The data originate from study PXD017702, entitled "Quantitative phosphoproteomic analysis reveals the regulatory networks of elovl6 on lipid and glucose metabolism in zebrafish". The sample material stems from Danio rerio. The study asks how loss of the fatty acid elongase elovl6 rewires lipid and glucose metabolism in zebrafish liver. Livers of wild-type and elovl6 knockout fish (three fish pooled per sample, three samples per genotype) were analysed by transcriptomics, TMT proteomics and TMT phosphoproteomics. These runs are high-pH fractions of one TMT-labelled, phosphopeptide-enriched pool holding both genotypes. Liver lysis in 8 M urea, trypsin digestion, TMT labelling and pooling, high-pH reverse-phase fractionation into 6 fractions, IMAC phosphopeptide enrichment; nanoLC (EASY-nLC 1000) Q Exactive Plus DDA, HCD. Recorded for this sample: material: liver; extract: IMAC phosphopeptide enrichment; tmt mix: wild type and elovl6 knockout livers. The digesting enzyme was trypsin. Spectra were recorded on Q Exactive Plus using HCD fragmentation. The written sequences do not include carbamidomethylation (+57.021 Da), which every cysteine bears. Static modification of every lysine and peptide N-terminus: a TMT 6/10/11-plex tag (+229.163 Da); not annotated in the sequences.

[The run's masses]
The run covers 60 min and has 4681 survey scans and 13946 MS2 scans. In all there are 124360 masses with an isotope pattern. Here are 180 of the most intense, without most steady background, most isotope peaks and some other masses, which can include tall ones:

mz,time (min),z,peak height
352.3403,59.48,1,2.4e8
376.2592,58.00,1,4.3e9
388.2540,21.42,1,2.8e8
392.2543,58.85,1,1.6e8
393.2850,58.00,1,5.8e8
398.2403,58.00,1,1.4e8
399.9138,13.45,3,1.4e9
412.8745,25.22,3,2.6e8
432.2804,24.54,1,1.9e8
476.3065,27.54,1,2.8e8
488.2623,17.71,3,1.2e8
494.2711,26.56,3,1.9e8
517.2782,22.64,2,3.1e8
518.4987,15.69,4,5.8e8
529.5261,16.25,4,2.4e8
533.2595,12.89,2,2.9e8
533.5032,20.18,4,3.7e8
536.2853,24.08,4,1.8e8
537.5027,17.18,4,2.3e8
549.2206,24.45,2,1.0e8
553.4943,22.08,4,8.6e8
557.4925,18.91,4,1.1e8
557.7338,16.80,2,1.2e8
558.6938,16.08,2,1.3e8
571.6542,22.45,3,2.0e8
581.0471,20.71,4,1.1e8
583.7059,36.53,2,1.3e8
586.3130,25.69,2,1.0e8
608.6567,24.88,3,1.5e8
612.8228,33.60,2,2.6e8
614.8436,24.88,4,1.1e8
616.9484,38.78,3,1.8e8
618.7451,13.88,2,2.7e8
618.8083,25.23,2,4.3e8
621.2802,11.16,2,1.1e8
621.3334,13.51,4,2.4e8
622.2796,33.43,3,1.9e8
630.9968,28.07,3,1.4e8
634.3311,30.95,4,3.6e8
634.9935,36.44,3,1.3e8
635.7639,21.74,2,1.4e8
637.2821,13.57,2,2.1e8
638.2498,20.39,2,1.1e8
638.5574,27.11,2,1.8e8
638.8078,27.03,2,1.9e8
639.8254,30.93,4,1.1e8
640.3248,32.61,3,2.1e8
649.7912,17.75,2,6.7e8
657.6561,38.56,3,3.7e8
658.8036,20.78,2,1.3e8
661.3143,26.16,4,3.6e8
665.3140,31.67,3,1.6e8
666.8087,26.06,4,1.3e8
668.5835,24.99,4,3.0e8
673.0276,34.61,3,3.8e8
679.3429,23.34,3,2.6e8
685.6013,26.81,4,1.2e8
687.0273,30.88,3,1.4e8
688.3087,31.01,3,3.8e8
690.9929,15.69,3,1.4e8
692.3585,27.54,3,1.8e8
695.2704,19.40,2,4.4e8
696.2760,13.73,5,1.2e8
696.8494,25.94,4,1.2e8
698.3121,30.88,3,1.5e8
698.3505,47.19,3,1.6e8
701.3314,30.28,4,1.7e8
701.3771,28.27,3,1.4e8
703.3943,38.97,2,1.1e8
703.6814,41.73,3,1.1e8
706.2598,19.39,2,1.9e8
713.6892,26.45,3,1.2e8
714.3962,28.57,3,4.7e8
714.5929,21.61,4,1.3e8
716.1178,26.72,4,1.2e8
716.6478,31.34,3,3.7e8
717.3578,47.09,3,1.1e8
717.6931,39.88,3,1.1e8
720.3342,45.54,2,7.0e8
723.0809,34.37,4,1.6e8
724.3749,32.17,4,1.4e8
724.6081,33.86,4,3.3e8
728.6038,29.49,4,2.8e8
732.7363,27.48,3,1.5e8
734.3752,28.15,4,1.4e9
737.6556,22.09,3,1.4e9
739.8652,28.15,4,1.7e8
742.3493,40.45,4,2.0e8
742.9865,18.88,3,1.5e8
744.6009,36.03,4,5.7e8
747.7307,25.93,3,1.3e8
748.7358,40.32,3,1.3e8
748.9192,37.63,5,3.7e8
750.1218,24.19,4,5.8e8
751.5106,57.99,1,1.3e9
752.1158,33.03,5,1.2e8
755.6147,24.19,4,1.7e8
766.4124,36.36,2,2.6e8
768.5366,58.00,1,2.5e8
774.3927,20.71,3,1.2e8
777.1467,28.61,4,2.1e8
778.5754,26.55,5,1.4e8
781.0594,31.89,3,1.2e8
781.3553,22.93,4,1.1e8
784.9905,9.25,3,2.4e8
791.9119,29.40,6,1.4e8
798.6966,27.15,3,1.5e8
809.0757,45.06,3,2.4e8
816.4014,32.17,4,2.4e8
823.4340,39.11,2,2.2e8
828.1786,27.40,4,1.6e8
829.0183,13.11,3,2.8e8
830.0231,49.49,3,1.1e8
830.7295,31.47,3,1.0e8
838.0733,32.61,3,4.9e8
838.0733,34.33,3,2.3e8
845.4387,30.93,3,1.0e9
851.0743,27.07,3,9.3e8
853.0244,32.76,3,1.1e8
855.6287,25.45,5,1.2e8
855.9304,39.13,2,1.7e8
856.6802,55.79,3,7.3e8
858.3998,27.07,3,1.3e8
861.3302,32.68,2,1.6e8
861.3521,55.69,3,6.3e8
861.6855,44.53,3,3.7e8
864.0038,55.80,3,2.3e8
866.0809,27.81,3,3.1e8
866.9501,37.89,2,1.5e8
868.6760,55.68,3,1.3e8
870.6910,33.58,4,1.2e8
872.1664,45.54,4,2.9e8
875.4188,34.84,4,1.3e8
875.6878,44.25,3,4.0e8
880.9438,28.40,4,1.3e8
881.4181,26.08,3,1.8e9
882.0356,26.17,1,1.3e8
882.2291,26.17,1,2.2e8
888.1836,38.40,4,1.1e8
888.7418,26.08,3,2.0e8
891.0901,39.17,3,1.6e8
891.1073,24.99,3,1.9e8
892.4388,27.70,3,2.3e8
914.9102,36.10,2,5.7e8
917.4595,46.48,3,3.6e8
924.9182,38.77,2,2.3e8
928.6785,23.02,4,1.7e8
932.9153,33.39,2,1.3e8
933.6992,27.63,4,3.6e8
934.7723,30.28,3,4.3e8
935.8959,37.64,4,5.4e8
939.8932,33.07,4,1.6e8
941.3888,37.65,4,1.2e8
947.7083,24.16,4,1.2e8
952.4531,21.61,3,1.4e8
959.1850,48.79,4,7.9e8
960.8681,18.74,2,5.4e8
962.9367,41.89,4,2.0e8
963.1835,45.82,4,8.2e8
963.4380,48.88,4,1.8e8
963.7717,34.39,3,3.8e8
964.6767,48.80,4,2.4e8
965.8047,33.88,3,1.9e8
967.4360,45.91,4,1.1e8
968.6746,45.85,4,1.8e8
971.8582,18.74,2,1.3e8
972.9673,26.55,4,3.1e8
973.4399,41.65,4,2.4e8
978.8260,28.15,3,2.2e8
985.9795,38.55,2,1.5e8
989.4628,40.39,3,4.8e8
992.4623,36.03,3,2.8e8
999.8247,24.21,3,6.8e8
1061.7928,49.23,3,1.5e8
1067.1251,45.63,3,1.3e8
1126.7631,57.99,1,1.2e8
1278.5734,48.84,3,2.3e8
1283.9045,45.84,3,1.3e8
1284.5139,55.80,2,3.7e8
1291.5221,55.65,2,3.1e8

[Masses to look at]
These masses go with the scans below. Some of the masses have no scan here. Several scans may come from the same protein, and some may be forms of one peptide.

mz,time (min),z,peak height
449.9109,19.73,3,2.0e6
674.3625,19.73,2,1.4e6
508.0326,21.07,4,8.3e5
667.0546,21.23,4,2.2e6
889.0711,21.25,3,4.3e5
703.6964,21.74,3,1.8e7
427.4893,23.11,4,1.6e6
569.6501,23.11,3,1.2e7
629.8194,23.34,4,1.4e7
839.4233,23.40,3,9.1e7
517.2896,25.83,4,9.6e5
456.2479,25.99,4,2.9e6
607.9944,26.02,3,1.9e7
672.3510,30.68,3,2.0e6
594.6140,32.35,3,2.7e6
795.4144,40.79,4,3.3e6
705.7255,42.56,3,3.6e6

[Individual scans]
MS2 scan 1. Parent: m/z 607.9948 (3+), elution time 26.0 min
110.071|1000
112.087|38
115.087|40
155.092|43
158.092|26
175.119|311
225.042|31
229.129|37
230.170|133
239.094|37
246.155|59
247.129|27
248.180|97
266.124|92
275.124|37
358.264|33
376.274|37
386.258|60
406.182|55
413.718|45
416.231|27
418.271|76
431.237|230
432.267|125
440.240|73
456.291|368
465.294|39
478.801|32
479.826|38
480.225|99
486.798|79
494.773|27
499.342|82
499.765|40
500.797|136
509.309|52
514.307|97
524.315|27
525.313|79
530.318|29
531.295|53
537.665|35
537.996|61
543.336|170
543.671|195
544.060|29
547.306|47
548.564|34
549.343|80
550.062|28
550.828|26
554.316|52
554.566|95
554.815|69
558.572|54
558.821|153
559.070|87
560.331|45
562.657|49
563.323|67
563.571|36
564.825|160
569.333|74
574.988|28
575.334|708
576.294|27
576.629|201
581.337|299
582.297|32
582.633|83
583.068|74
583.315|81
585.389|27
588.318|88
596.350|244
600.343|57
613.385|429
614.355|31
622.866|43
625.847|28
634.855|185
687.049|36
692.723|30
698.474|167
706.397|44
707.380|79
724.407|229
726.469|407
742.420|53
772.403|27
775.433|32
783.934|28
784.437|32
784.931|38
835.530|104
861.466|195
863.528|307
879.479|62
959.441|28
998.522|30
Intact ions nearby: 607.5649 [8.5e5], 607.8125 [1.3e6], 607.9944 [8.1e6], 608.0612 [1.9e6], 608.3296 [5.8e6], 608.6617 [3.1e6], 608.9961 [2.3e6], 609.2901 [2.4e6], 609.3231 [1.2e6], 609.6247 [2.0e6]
Peak annotations: {"110.071": "imm. H", "112.087": "imm. R-NH3", "158.092": "y1-NH3", "175.119": "y1", "229.129": "y2-NH3", "230.170": "intact tag", "246.155": "y2", "247.129": "HH-CO internal", "266.124": "HQ internal", "275.124": "HH internal", "358.264": "a2", "386.258": "b2", "431.237": "y8-H3PO4 2+", "432.267": "b6 2+", "456.291": "y4", "480.225": "y8 2+", "499.342": "b3", "499.765": "y9-H3PO4 2+", "500.797": "b7 2+", "525.313": "y5-H3PO4", "564.825": "b8 2+", "575.334": "parent-H3PO4 3+", "585.389": "a4", "600.343": "b9 2+", "613.385": "b4", "634.855": "b10-H3PO4 2+", "698.474": "a5", "724.407": "y7-H3PO4", "726.469": "b5", "835.530": "a6", "861.466": "y8-H3PO4", "863.528": "b6", "959.441": "y8", "998.522": "y9-H3PO4"}
Peptide call: GVLNLHHQAS[Phospho]PLAR
Est. probability: 99%

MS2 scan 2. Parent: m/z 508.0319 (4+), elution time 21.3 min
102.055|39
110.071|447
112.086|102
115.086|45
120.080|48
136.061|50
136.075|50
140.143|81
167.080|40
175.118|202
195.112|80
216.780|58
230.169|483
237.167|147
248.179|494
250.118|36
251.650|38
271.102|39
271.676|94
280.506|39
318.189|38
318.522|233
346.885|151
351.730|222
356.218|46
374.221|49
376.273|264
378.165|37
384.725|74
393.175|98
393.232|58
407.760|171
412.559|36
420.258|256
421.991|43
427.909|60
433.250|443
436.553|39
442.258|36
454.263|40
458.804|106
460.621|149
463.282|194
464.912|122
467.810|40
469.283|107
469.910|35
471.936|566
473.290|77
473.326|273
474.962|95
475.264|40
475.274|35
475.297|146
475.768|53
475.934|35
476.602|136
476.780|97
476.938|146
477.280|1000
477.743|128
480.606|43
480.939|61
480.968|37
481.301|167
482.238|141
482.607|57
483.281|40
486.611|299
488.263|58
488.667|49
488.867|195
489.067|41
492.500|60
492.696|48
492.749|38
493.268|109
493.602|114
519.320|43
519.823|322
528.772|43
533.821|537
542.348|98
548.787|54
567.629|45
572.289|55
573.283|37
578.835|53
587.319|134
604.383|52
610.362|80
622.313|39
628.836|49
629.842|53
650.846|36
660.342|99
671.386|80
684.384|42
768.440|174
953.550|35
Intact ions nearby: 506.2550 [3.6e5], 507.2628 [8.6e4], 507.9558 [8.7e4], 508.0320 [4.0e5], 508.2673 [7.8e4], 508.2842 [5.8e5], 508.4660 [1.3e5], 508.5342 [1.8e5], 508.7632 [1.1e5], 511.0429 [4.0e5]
Peak annotations: {"102.055": "imm. E", "110.071": "imm. H", "230.169": "intact tag", "237.167": "y2 2+", "271.676": "y3-H3PO4 2+", "280.506": "b3 3+", "318.522": "b4 3+", "351.730": "b2 2+", "356.218": "b5 3+", "376.273": "y1", "384.725": "y5-H3PO4 2+", "420.258": "b3 2+", "433.250": "y6-H3PO4 2+", "473.326": "y2", "477.280": "b4 2+", "482.238": "y6 2+", "533.821": "b5 2+", "542.348": "y3-H3PO4", "622.313": "y3-H2O", "671.386": "y4-H3PO4", "768.440": "y5-H3PO4", "953.550": "b4"}
Peptide call: KDHNIPPES[Phospho]PK
Est. probability: 99%

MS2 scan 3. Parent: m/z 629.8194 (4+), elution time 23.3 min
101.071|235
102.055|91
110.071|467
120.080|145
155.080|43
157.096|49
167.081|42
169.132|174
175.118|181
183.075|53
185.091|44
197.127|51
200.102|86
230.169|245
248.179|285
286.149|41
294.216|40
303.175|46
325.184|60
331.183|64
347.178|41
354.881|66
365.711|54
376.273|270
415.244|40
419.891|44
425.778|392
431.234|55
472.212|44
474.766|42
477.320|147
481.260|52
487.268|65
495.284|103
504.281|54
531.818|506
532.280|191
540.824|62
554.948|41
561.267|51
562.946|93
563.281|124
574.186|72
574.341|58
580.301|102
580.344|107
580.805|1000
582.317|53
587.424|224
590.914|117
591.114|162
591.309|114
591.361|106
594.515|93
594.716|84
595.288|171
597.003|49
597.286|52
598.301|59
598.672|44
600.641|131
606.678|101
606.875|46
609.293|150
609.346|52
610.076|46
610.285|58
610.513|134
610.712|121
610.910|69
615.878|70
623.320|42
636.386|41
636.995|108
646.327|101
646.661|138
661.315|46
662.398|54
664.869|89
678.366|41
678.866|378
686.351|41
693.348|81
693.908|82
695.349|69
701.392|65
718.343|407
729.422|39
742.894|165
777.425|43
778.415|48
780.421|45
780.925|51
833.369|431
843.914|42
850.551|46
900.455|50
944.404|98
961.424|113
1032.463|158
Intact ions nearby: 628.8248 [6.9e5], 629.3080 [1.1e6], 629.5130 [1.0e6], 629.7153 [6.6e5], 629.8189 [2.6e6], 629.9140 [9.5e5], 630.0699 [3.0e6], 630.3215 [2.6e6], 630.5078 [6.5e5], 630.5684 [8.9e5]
Peak annotations: {"101.071": "imm. Q", "102.055": "imm. E", "169.132": "PV-CO internal", "175.118": "y1", "197.127": "PV internal", "200.102": "QA internal", "230.169": "intact tag", "286.149": "y2-NH3", "294.216": "b1 2+", "303.175": "y2", "325.184": "PVQ internal", "425.778": "b4-H3PO4 2+", "431.234": "y3", "472.212": "y8-H2O 2+", "474.766": "b4 2+", "531.818": "b6-H3PO4 2+", "532.280": "y4", "574.186": "PPS[Phospho]PD internal", "580.344": "b7-H3PO4 2+", "580.805": "b6 2+", "587.424": "b1", "661.315": "y5", "678.866": "b8 2+", "693.908": "b9-H3PO4 2+", "718.343": "y6", "729.422": "b10-H3PO4 2+", "742.894": "b9 2+", "778.415": "b10 2+", "833.369": "y7", "850.551": "b4-H3PO4", "944.404": "y8-NH3", "961.424": "y8", "1032.463": "y9"}
Peptide call: KPPS[Phospho]PDPVQAQDGETQQR
Est. probability: 99%

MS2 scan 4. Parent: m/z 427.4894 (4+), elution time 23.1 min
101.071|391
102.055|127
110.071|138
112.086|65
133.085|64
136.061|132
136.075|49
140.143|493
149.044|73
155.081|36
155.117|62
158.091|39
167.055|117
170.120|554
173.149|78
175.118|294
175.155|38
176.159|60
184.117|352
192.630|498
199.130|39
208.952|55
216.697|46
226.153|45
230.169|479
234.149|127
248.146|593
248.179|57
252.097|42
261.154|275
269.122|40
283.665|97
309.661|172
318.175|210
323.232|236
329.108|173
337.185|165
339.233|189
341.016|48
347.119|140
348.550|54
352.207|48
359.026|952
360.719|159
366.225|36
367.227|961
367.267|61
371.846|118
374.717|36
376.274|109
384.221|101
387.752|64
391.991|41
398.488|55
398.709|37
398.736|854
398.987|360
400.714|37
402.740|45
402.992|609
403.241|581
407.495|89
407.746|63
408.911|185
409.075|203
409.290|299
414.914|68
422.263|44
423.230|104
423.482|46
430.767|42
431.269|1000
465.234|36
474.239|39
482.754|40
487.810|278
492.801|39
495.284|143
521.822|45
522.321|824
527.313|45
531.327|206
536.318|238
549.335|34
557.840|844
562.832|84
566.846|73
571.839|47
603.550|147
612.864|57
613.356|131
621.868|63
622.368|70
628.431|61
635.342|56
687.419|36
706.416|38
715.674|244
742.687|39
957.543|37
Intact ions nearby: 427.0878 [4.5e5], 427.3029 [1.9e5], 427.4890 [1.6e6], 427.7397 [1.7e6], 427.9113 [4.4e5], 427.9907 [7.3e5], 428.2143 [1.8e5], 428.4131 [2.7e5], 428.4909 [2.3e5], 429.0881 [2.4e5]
Peak annotations: {"101.071": "imm. Q", "102.055": "imm. E", "110.071": "imm. H", "112.086": "imm. R-NH3", "158.091": "y1-NH3", "175.118": "y1", "184.117": "b1 2+", "230.169": "intact tag", "248.146": "b2 2+", "283.665": "b3 2+", "318.175": "b4-H3PO4 2+", "323.232": "y3 2+", "339.233": "a1", "367.227": "b1", "374.717": "b5-H3PO4 2+", "387.752": "y4 2+", "402.992": "parent-H3PO4 4+", "403.241": "parent-H3PO4 4+ iso1", "422.263": "y5-H2O 2+", "423.230": "parent-NH3 4+", "423.482": "parent-NH3 4+ iso1", "431.269": "y5 2+", "482.754": "b7-H3PO4 2+", "487.810": "y6 2+", "495.284": "b2", "522.321": "y7-H3PO4 2+", "557.840": "y8-H3PO4 2+", "621.868": "y9-H3PO4 2+", "622.368": "y9-H3PO4 2+ iso1", "628.431": "y3-NH3", "635.342": "b4-H3PO4", "687.419": "SELK internal"}
Peptide call: HQAS[Phospho]ISELKR
Est. probability: 99%

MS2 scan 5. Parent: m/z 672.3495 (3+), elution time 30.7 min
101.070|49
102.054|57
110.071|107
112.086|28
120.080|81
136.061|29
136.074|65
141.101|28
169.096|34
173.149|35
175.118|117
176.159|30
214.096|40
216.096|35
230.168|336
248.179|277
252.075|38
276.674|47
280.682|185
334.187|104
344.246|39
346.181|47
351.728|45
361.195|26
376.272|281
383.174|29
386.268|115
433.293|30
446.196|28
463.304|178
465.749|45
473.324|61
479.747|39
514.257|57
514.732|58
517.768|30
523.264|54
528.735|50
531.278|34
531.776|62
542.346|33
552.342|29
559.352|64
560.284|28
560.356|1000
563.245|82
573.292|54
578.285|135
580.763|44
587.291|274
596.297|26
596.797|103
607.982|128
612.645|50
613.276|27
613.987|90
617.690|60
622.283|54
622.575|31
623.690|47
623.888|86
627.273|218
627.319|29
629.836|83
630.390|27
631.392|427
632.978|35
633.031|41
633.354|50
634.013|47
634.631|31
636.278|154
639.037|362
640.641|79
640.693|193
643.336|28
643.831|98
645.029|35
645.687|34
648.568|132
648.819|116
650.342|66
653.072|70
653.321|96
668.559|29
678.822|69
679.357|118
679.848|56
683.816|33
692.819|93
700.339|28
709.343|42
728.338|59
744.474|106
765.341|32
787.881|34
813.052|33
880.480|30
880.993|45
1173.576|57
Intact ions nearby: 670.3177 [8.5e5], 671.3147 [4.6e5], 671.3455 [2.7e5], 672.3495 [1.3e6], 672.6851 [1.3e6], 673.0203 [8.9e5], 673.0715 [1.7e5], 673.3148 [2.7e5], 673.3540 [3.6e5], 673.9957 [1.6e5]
Peak annotations: {"101.070": "imm. Q", "112.086": "imm. R-NH3", "120.080": "imm. F", "141.101": "AP-CO internal", "169.096": "AP internal", "216.096": "SQ internal", "230.168": "intact tag", "276.674": "b3-H3PO4 2+", "280.682": "y3 2+", "334.187": "b4-H3PO4 2+", "376.272": "y1", "383.174": "b4 2+", "386.268": "b1", "446.196": "b6-H2O 2+", "463.304": "y2", "479.747": "b7-H3PO4 2+", "523.264": "b8-H3PO4 2+", "528.735": "b7 2+", "542.346": "y3-H2O", "552.342": "b3-H3PO4", "560.356": "y3", "563.245": "b8-H2O 2+", "587.291": "b9-H3PO4 2+", "627.273": "b9-H2O 2+", "631.392": "y4", "636.278": "b9 2+", "643.831": "b10-H3PO4 2+", "679.357": "b11-H3PO4 2+", "683.816": "b10-H2O 2+", "692.819": "b10 2+", "728.338": "b11 2+", "744.474": "y5", "765.341": "b4", "1173.576": "b9-H3PO4"}
Peptide call: RPS[Phospho]DSGFSQIAPSK
Est. probability: 99%

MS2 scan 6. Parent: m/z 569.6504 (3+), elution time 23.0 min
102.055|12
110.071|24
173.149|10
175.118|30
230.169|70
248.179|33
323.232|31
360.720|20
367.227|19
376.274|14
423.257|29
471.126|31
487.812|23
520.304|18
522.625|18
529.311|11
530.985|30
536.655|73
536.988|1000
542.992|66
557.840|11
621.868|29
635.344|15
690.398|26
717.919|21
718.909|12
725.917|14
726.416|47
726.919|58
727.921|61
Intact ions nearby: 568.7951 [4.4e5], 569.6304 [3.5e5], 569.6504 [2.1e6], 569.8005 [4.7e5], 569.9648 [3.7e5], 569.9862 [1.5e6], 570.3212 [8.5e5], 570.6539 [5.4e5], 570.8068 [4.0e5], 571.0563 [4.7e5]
Same neutral mass as scan 4, at another charge and at about the same time. Shared peaks include that scan's b1, y1, y3 2+ and y6 2+.
Peak annotations: {"102.055": "imm. E", "110.071": "imm. H", "175.118": "y1", "230.169": "intact tag", "323.232": "y3 2+", "367.227": "b1", "487.812": "y6 2+", "536.988": "parent-H3PO4 3+", "557.840": "y8-H3PO4 2+", "621.868": "y9-H3PO4 2+", "635.344": "b4-H3PO4", "717.919": "b9-H3PO4 2+"}
Peptide call: HQAS[Phospho]ISELKR
Est. probability: 85%
Also possible: HQASIS[Phospho]ELKR - 10%
Same sequence; the site is what is uncertain.

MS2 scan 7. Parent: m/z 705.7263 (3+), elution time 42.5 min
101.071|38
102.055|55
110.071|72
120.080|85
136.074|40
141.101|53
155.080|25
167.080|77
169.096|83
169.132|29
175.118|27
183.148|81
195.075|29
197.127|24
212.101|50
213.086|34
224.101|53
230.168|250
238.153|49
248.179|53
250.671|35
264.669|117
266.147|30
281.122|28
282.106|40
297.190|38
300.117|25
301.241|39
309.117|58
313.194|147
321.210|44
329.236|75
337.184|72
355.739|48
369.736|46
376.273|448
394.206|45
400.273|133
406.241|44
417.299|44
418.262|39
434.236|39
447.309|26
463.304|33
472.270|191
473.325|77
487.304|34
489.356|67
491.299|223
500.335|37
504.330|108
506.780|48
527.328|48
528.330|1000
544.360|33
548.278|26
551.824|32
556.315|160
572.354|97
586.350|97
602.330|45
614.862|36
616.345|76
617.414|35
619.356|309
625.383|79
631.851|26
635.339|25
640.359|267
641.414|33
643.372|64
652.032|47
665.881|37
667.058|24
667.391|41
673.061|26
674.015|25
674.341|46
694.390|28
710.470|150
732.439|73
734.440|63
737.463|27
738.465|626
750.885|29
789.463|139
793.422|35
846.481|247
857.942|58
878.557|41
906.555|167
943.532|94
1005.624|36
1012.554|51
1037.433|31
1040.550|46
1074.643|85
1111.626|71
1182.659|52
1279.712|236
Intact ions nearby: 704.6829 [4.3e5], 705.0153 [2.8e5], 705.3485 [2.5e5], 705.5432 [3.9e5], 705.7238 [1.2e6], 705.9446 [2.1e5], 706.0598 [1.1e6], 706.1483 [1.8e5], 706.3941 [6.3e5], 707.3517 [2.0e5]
Peak annotations: {"101.071": "imm. Q", "141.101": "PA-CO internal", "155.080": "PG internal", "169.096": "PA internal", "212.101": "PGG internal", "230.168": "intact tag", "301.241": "a1", "329.236": "b1", "376.273": "y1", "400.273": "b2", "472.270": "y7 2+", "491.299": "y2", "500.335": "a3", "506.780": "y8-H3PO4 2+", "528.330": "b3", "556.315": "y9-H3PO4 2+", "602.330": "y3-NH3", "619.356": "y3", "625.383": "b4", "640.359": "y11-H3PO4 2+", "673.061": "parent-H3PO4 3+", "710.470": "a5", "732.439": "y4", "738.465": "b5", "789.463": "y5", "846.481": "y6", "878.557": "a7", "906.555": "b7", "943.532": "y7", "1005.624": "b8", "1012.554": "y8-H3PO4", "1074.643": "b9-H3PO4", "1111.626": "y9-H3PO4", "1182.659": "y10-H3PO4", "1279.712": "y11-H3PO4"}
Peptide call: VAQPLPAVS[Phospho]PGGLQDK
Est. probability: 99%

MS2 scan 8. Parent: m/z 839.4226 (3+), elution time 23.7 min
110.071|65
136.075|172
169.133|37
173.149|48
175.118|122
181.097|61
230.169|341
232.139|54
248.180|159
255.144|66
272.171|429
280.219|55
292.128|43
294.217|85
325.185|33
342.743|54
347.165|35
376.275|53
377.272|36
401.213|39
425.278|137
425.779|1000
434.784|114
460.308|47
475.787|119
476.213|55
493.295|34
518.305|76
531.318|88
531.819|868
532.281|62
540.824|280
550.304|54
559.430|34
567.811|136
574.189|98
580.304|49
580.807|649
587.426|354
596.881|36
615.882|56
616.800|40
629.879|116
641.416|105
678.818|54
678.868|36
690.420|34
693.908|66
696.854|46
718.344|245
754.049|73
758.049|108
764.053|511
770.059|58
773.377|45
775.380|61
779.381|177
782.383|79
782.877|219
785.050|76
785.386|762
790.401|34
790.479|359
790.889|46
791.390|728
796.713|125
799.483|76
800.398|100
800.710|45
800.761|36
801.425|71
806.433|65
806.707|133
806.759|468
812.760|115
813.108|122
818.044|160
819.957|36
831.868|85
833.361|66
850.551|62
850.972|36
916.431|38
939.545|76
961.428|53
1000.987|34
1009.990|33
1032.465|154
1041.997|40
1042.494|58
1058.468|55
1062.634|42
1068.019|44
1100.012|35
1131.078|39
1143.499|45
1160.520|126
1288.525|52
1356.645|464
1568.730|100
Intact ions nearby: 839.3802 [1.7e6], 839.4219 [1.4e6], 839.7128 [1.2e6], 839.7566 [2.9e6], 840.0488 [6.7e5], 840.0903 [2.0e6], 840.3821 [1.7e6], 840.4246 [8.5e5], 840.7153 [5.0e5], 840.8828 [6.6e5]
The same neutral mass as scan 3, at another charge and at about the same time. Recurring here: that scan's b1 2+, b6 2+, b8 2+, y1, y4, y6, y8 and y9.
Peak annotations: {"175.118": "y1", "230.169": "intact tag", "294.217": "b1 2+", "325.185": "PVQ internal", "342.743": "b2 2+", "425.779": "b4-H3PO4 2+", "531.819": "b6-H3PO4 2+", "532.281": "y4", "559.430": "a1", "574.189": "PPS[Phospho]PD internal", "580.807": "b6 2+", "587.426": "b1", "629.879": "b8-H3PO4 2+", "678.868": "b8 2+", "693.908": "b9-H3PO4 2+", "718.344": "y6", "806.759": "parent-H3PO4 3+", "850.551": "b4-H3PO4", "850.972": "b12-H3PO4 2+", "916.431": "y17-H3PO4 2+", "961.428": "y8", "1032.465": "y9", "1062.634": "b6-H3PO4", "1143.499": "y10-NH3", "1160.520": "y10", "1356.645": "y12", "1568.730": "y14"}
Peptide call: KPPS[Phospho]PDPVQAQDGETQQR
Est. probability: 99%

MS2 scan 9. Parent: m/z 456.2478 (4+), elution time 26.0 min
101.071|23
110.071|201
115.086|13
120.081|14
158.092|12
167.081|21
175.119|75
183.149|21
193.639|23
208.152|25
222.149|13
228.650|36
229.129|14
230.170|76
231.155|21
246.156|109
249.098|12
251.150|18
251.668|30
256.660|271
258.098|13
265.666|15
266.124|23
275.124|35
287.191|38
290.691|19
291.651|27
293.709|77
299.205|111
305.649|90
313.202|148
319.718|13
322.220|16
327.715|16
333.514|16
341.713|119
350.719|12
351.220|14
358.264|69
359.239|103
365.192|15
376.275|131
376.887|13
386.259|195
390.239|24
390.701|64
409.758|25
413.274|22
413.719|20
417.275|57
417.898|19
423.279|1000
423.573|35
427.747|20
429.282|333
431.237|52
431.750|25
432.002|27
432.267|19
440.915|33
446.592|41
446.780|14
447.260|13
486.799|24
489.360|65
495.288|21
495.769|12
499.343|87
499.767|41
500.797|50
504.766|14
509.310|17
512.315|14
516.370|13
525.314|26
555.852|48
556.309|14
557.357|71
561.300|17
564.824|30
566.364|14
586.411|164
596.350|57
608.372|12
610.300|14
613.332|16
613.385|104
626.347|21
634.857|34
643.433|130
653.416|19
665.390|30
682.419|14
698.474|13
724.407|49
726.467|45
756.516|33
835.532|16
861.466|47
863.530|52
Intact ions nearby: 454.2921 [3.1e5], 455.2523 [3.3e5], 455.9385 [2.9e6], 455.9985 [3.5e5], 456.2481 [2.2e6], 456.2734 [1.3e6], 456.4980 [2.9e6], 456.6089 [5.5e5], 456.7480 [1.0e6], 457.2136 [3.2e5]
Same neutral mass as scan 1, in a different charge state and at about the same time. Shared peaks include scan 1's b4, b5, b6, b6 2+, b7 2+, b8 2+, y1 and y2.
Peak annotations: {"101.071": "imm. Q", "110.071": "imm. H", "158.092": "y1-NH3", "175.119": "y1", "228.650": "y4 2+", "229.129": "y2-NH3", "230.170": "intact tag", "246.156": "y2", "287.191": "b1", "358.264": "a2", "359.239": "y3", "365.192": "NLH internal", "376.887": "b8 3+", "386.259": "b2", "431.237": "y8-H3PO4 2+", "431.750": "parent-H3PO4 4+", "432.002": "parent-H3PO4 4+ iso1", "432.267": "b6 2+", "499.343": "b3", "499.767": "y9-H3PO4 2+", "500.797": "b7 2+", "525.314": "y5-H3PO4", "556.309": "b8-NH3 2+", "564.824": "b8 2+", "613.332": "y11-H3PO4 2+", "613.385": "b4", "634.857": "b10-H3PO4 2+", "698.474": "a5", "724.407": "y7-H3PO4", "726.467": "b5", "835.532": "a6", "861.466": "y8-H3PO4", "863.530": "b6"}
Peptide call: GVLNLHHQAS[Phospho]PLAR
Est. probability: 99%

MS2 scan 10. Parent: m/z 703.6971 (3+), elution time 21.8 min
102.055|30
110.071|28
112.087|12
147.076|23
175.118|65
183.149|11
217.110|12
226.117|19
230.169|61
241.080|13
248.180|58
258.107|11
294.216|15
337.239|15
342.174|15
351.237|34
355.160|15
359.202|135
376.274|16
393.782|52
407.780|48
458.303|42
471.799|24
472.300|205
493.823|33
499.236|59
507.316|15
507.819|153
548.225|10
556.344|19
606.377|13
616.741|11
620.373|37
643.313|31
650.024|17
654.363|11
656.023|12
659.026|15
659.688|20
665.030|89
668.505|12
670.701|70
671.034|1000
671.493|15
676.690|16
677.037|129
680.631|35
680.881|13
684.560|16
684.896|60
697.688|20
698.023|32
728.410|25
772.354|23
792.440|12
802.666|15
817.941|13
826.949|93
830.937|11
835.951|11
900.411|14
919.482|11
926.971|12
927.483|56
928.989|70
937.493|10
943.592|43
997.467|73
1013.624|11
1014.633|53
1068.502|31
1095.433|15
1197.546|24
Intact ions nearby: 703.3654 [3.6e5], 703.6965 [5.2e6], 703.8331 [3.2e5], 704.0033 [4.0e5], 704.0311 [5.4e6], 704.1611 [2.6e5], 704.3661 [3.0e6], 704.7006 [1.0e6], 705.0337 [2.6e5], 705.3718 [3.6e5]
Peak annotations: {"102.055": "imm. E", "112.087": "imm. R-NH3", "175.118": "y1", "226.117": "PQ internal", "230.169": "intact tag", "258.107": "QE internal", "294.216": "b1 2+", "342.174": "y3-NH3", "351.237": "b2 2+", "355.160": "PQE internal", "359.202": "y3", "407.780": "b3 2+", "472.300": "b4 2+", "499.236": "y9-H3PO4 2+", "507.819": "b5 2+", "548.225": "y9 2+", "556.344": "b6 2+", "620.373": "b7 2+", "643.313": "y6-H3PO4", "671.034": "parent-H3PO4 3+", "684.896": "b8 2+", "697.688": "parent-H2O 3+", "698.023": "parent-NH3 3+", "728.410": "b9 2+", "772.354": "y7-H3PO4", "792.440": "b10 2+", "826.949": "b11-H3PO4 2+", "900.411": "y8-H3PO4", "943.592": "b4", "997.467": "y9-H3PO4", "1014.633": "b5", "1068.502": "y10-H3PO4", "1095.433": "y9", "1197.546": "y11-H3PO4"}
Peptide call: KNLEAPQESQS[Phospho]PSR
Est. probability: 99%

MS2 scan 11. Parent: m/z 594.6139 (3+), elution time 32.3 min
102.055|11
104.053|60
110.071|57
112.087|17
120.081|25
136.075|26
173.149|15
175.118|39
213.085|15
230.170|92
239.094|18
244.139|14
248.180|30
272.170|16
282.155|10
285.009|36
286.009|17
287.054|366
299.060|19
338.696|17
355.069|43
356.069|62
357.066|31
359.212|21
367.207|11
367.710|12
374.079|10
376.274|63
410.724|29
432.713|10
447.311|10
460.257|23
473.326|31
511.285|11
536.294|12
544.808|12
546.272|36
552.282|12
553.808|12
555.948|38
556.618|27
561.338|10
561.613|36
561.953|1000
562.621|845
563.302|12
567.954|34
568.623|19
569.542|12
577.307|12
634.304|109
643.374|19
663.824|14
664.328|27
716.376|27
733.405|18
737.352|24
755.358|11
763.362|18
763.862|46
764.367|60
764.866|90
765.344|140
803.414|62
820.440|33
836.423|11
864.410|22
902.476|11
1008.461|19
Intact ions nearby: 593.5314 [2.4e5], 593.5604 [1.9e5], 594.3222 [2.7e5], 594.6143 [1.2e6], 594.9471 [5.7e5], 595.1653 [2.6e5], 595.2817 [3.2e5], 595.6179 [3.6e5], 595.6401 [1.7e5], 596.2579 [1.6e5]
Peak annotations: {"102.055": "imm. E", "104.053": "imm. M", "112.087": "imm. R-NH3", "136.075": "imm. Y", "175.118": "y1", "230.170": "intact tag", "244.139": "y2-H3PO4", "282.155": "y4-H3PO4 2+", "338.696": "y5-H3PO4 2+", "359.212": "b1", "367.207": "y6-H3PO4 2+", "410.724": "y7-H3PO4 2+", "460.257": "y8-H3PO4 2+", "561.953": "parent-H3PO4 3+", "563.302": "y4-H3PO4", "634.304": "b4", "733.405": "y6-H3PO4", "737.352": "a5", "765.344": "b5", "820.440": "y7-H3PO4", "864.410": "b6", "1008.461": "b8"}
Peptide call: EMSGMVSGIYRS[Phospho]R
Est. probability: 99%

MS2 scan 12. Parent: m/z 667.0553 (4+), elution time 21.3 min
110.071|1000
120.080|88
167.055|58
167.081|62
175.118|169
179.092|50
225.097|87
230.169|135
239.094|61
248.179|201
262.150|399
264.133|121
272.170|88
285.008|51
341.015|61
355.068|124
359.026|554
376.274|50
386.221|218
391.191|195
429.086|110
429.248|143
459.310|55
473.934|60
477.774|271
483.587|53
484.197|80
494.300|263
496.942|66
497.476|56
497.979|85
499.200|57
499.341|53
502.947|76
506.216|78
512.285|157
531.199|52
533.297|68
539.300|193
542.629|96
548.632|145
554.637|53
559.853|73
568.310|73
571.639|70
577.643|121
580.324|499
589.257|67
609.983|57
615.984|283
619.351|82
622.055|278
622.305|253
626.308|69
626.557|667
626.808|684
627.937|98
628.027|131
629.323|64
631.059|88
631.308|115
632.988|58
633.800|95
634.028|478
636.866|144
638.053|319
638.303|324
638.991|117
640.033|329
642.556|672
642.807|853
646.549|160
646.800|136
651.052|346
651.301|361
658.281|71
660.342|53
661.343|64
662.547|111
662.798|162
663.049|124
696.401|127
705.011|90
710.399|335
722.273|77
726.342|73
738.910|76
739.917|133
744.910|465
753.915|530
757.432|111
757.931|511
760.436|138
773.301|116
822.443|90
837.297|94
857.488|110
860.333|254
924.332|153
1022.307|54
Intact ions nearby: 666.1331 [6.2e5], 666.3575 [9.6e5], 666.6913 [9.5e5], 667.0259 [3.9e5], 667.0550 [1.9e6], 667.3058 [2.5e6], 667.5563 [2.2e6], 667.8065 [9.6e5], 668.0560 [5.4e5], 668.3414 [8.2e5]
Peak annotations: {"110.071": "imm. H", "120.080": "imm. F", "175.118": "y1", "230.169": "intact tag", "262.150": "y2", "391.191": "y3", "473.934": "b8 3+", "494.300": "b4 2+", "502.947": "b9 3+", "506.216": "y4", "531.199": "y9-H3PO4 2+", "548.632": "b10 3+", "577.643": "b11 3+", "580.324": "b6 2+", "589.257": "y5-CH4SO", "615.984": "b12 3+", "636.866": "b7 2+", "642.556": "parent-H3PO4 4+", "642.807": "parent-H3PO4 4+ iso1", "651.052": "parent-CH4SO 4+", "651.301": "parent-CH4SO 4+ iso1", "662.547": "parent-H2O 4+", "662.798": "parent-NH3 4+", "663.049": "parent-NH3 4+ iso1", "710.399": "b8 2+", "722.273": "y6-H3PO4", "744.910": "b9-H2O 2+", "753.915": "b9 2+", "822.443": "b10 2+", "837.297": "y7-H3PO4", "924.332": "y8-H3PO4", "1022.307": "y8"}
Peptide call: KREDGDLFSHSDS[Phospho]M[Oxidation]DESR
Est. probability: 95%

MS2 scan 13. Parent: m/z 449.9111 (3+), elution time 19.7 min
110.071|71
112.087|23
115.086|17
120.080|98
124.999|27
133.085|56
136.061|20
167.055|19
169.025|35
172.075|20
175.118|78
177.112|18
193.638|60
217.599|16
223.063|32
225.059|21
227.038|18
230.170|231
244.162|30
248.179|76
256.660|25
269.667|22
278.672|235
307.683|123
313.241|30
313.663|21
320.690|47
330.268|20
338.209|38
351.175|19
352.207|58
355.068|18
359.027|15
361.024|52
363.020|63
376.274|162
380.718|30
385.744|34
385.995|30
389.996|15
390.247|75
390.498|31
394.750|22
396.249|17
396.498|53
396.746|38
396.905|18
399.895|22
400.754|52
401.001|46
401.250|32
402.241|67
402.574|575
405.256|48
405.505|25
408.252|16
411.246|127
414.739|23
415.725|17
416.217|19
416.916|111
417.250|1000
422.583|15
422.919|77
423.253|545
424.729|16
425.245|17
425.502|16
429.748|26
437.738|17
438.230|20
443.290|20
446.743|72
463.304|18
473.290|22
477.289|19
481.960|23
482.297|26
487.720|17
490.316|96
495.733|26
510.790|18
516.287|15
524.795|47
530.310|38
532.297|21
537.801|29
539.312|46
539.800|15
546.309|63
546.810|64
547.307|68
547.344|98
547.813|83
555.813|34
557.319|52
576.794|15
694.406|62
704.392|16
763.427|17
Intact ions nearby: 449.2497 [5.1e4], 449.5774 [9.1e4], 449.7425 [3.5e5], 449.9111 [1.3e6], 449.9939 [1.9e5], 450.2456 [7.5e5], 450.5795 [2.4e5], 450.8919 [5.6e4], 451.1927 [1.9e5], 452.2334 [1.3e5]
Peak annotations: {"112.087": "imm. R-NH3", "120.080": "imm. F", "193.638": "b1 2+", "230.170": "intact tag", "244.162": "b2 2+", "278.672": "b3-H3PO4 2+", "352.207": "b4-H3PO4 2+", "376.274": "y1", "380.718": "b5-H3PO4 2+", "417.250": "parent-H3PO4 3+", "437.738": "b6-H3PO4 2+", "473.290": "y2-NH3", "490.316": "y2", "530.310": "y3-NH3", "694.406": "y4", "763.427": "y5-H3PO4"}
Peptide call: RTS[Phospho]FGNK
Est. probability: 95%

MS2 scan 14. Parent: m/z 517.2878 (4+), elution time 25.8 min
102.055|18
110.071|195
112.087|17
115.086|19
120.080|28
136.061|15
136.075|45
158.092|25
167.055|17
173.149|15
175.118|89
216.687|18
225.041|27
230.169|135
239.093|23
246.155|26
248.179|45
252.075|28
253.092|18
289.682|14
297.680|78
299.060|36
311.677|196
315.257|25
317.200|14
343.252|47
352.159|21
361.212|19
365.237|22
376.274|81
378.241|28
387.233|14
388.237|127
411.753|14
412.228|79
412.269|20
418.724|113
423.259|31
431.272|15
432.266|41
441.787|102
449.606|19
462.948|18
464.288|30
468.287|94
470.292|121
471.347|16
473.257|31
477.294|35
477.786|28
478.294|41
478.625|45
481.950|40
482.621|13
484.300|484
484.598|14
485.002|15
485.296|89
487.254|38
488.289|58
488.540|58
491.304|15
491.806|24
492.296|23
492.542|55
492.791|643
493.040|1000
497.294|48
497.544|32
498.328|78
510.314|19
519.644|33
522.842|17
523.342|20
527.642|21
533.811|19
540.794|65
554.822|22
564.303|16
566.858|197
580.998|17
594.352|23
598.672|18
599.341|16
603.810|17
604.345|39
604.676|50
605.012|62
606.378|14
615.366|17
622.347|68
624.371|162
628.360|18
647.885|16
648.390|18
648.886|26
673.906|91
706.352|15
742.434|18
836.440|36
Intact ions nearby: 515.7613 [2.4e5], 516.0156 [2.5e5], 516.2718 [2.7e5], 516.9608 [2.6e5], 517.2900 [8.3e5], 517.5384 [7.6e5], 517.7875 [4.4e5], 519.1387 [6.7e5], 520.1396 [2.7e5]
Peak annotations: {"110.071": "imm. H", "112.087": "imm. R-NH3", "158.092": "y1-NH3", "175.118": "y1", "230.169": "intact tag", "246.155": "y2", "311.677": "b4 2+", "317.200": "b1", "352.159": "HVD internal", "361.212": "b5 2+", "388.237": "b2", "412.228": "y4-H3PO4", "418.724": "b6 2+", "441.787": "y6-H3PO4 2+", "481.950": "b9 3+", "487.254": "b7 2+", "492.791": "parent-H3PO4 4+", "493.040": "parent-H3PO4 4+ iso1", "498.328": "y7-H3PO4 2+", "519.644": "b10 3+", "566.858": "y8-H3PO4 2+", "594.352": "a4", "622.347": "b4", "624.371": "y9-H3PO4 2+", "673.906": "y10-H3PO4 2+", "742.434": "y11-H3PO4 2+", "836.440": "b6"}
Peptide call: SAPHVDHIKIPS[Phospho]AR
Est. probability: 99%

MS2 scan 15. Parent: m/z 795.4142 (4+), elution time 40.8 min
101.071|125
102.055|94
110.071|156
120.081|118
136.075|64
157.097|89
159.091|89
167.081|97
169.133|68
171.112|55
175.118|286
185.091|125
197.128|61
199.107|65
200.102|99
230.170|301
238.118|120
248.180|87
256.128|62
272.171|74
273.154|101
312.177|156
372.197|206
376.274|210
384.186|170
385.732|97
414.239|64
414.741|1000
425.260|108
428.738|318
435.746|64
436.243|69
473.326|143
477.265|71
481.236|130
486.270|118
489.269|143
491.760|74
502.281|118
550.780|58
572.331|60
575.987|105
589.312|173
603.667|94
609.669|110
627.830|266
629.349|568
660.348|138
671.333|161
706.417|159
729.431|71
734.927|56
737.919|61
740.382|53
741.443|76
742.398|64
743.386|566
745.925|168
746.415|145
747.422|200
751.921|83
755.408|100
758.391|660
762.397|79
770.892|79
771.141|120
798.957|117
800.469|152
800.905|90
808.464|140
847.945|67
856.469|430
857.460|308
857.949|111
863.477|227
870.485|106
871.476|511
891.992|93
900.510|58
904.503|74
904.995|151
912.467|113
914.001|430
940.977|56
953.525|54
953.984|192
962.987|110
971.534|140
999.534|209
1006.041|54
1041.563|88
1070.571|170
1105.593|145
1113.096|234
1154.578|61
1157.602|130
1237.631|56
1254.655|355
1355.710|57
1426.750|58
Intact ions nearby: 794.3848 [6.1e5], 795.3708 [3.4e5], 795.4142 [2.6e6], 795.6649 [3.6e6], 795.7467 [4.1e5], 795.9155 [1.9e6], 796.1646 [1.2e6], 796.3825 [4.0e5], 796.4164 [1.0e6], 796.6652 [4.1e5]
Peak annotations: {"101.071": "imm. Q", "102.055": "imm. E", "110.071": "imm. H", "120.081": "imm. F", "157.097": "PS-CO internal", "167.081": "PS-H2O internal", "171.112": "PT-CO internal", "175.118": "y1", "185.091": "PS internal", "199.107": "PT internal", "200.102": "AQ internal", "230.170": "intact tag", "238.118": "PSA-H2O internal", "256.128": "PSA internal", "312.177": "y2", "384.186": "PSAQ internal", "425.260": "y3", "436.243": "y7 2+", "491.760": "y8-NH3 2+", "502.281": "b3", "572.331": "y4", "589.312": "b4", "627.830": "y11 2+", "629.349": "y5", "660.348": "b5", "706.417": "b10-H3PO4 2+", "734.927": "b11-H3PO4 2+", "740.382": "y6-H2O", "741.443": "PTKGQ internal", "742.398": "y18 3+", "743.386": "b6-H3PO4", "755.408": "b10 2+", "758.391": "y6", "798.957": "b12-H3PO4 2+", "847.945": "b12 2+", "856.469": "b7-H3PO4", "863.477": "b13-H3PO4 2+", "870.485": "PTKGQE internal", "871.476": "y7", "912.467": "b13 2+", "914.001": "b14-H3PO4 2+", "953.525": "b8-H3PO4", "953.984": "b14-H2O 2+", "962.987": "b14 2+", "999.534": "y8", "1006.041": "b16-H3PO4 2+", "1041.563": "b17-H3PO4 2+", "1070.571": "y9", "1105.593": "b18-H3PO4 2+", "1113.096": "y18 2+", "1154.578": "b18 2+", "1157.602": "y10", "1237.631": "y11-NH3", "1254.655": "y11", "1355.710": "y12"}
Peptide call: GSQSAT[Phospho]LPTKGQETPSAQLEGFLHR
Est. probability: 99%

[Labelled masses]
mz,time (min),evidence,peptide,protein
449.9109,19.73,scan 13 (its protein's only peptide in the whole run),RTS[Phospho]FGNK,si:ch73-138n13.1 (rests on one peptide)
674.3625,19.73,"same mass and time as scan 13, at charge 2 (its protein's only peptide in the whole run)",RTS[Phospho]FGNK,si:ch73-138n13.1 (rests on one peptide)
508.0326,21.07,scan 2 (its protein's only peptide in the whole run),KDHNIPPES[Phospho]PK,myh10 (rests on one peptide)
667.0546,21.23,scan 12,KREDGDLFSHSDS[Phospho]M[Oxidation]DESR,rbbp6
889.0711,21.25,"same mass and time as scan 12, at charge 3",KREDGDLFSHSDS[Phospho]M[Oxidation]DESR,rbbp6
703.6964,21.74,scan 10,KNLEAPQESQS[Phospho]PSR,rbbp6
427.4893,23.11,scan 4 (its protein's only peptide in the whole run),HQAS[Phospho]ISELKR,wu:fi46h04 (rests on one peptide)
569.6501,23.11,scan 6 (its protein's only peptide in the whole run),HQAS[Phospho]ISELKR (site uncertain),wu:fi46h04 (rests on one peptide)
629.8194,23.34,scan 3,KPPS[Phospho]PDPVQAQDGETQQR,sptbn1
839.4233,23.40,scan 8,KPPS[Phospho]PDPVQAQDGETQQR,sptbn1
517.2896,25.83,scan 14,SAPHVDHIKIPS[Phospho]AR,rbbp6
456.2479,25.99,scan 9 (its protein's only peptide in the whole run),GVLNLHHQAS[Phospho]PLAR,pias1b (rests on one peptide)
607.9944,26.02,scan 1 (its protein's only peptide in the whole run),GVLNLHHQAS[Phospho]PLAR,pias1b (rests on one peptide)
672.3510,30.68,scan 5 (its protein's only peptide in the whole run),RPS[Phospho]DSGFSQIAPSK,sh3d19 (rests on one peptide)
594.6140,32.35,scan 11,EMSGMVSGIYRS[Phospho]R,rbbp6
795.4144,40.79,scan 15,GSQSAT[Phospho]LPTKGQETPSAQLEGFLHR,sptbn1
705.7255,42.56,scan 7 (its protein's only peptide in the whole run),VAQPLPAVS[Phospho]PGGLQDK,ctbp2a (rests on one peptide)

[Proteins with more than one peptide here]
- Scans 3, 8 and 15: 2 peptides of Spectrin beta chain (sptbn1, A0AB13A3L2). These scans cover residues 2019-2036 and 2086-2110 of its 2272 residues.
- Scans 10, 11, 12 and 14: 4 peptides of E3 ubiquitin-protein ligase RBBP6 isoform 1 (rbbp6, E7EXE9). These scans cover residues 754-766, 959-976, 1537-1550 and 1607-1620 of its 1766 residues.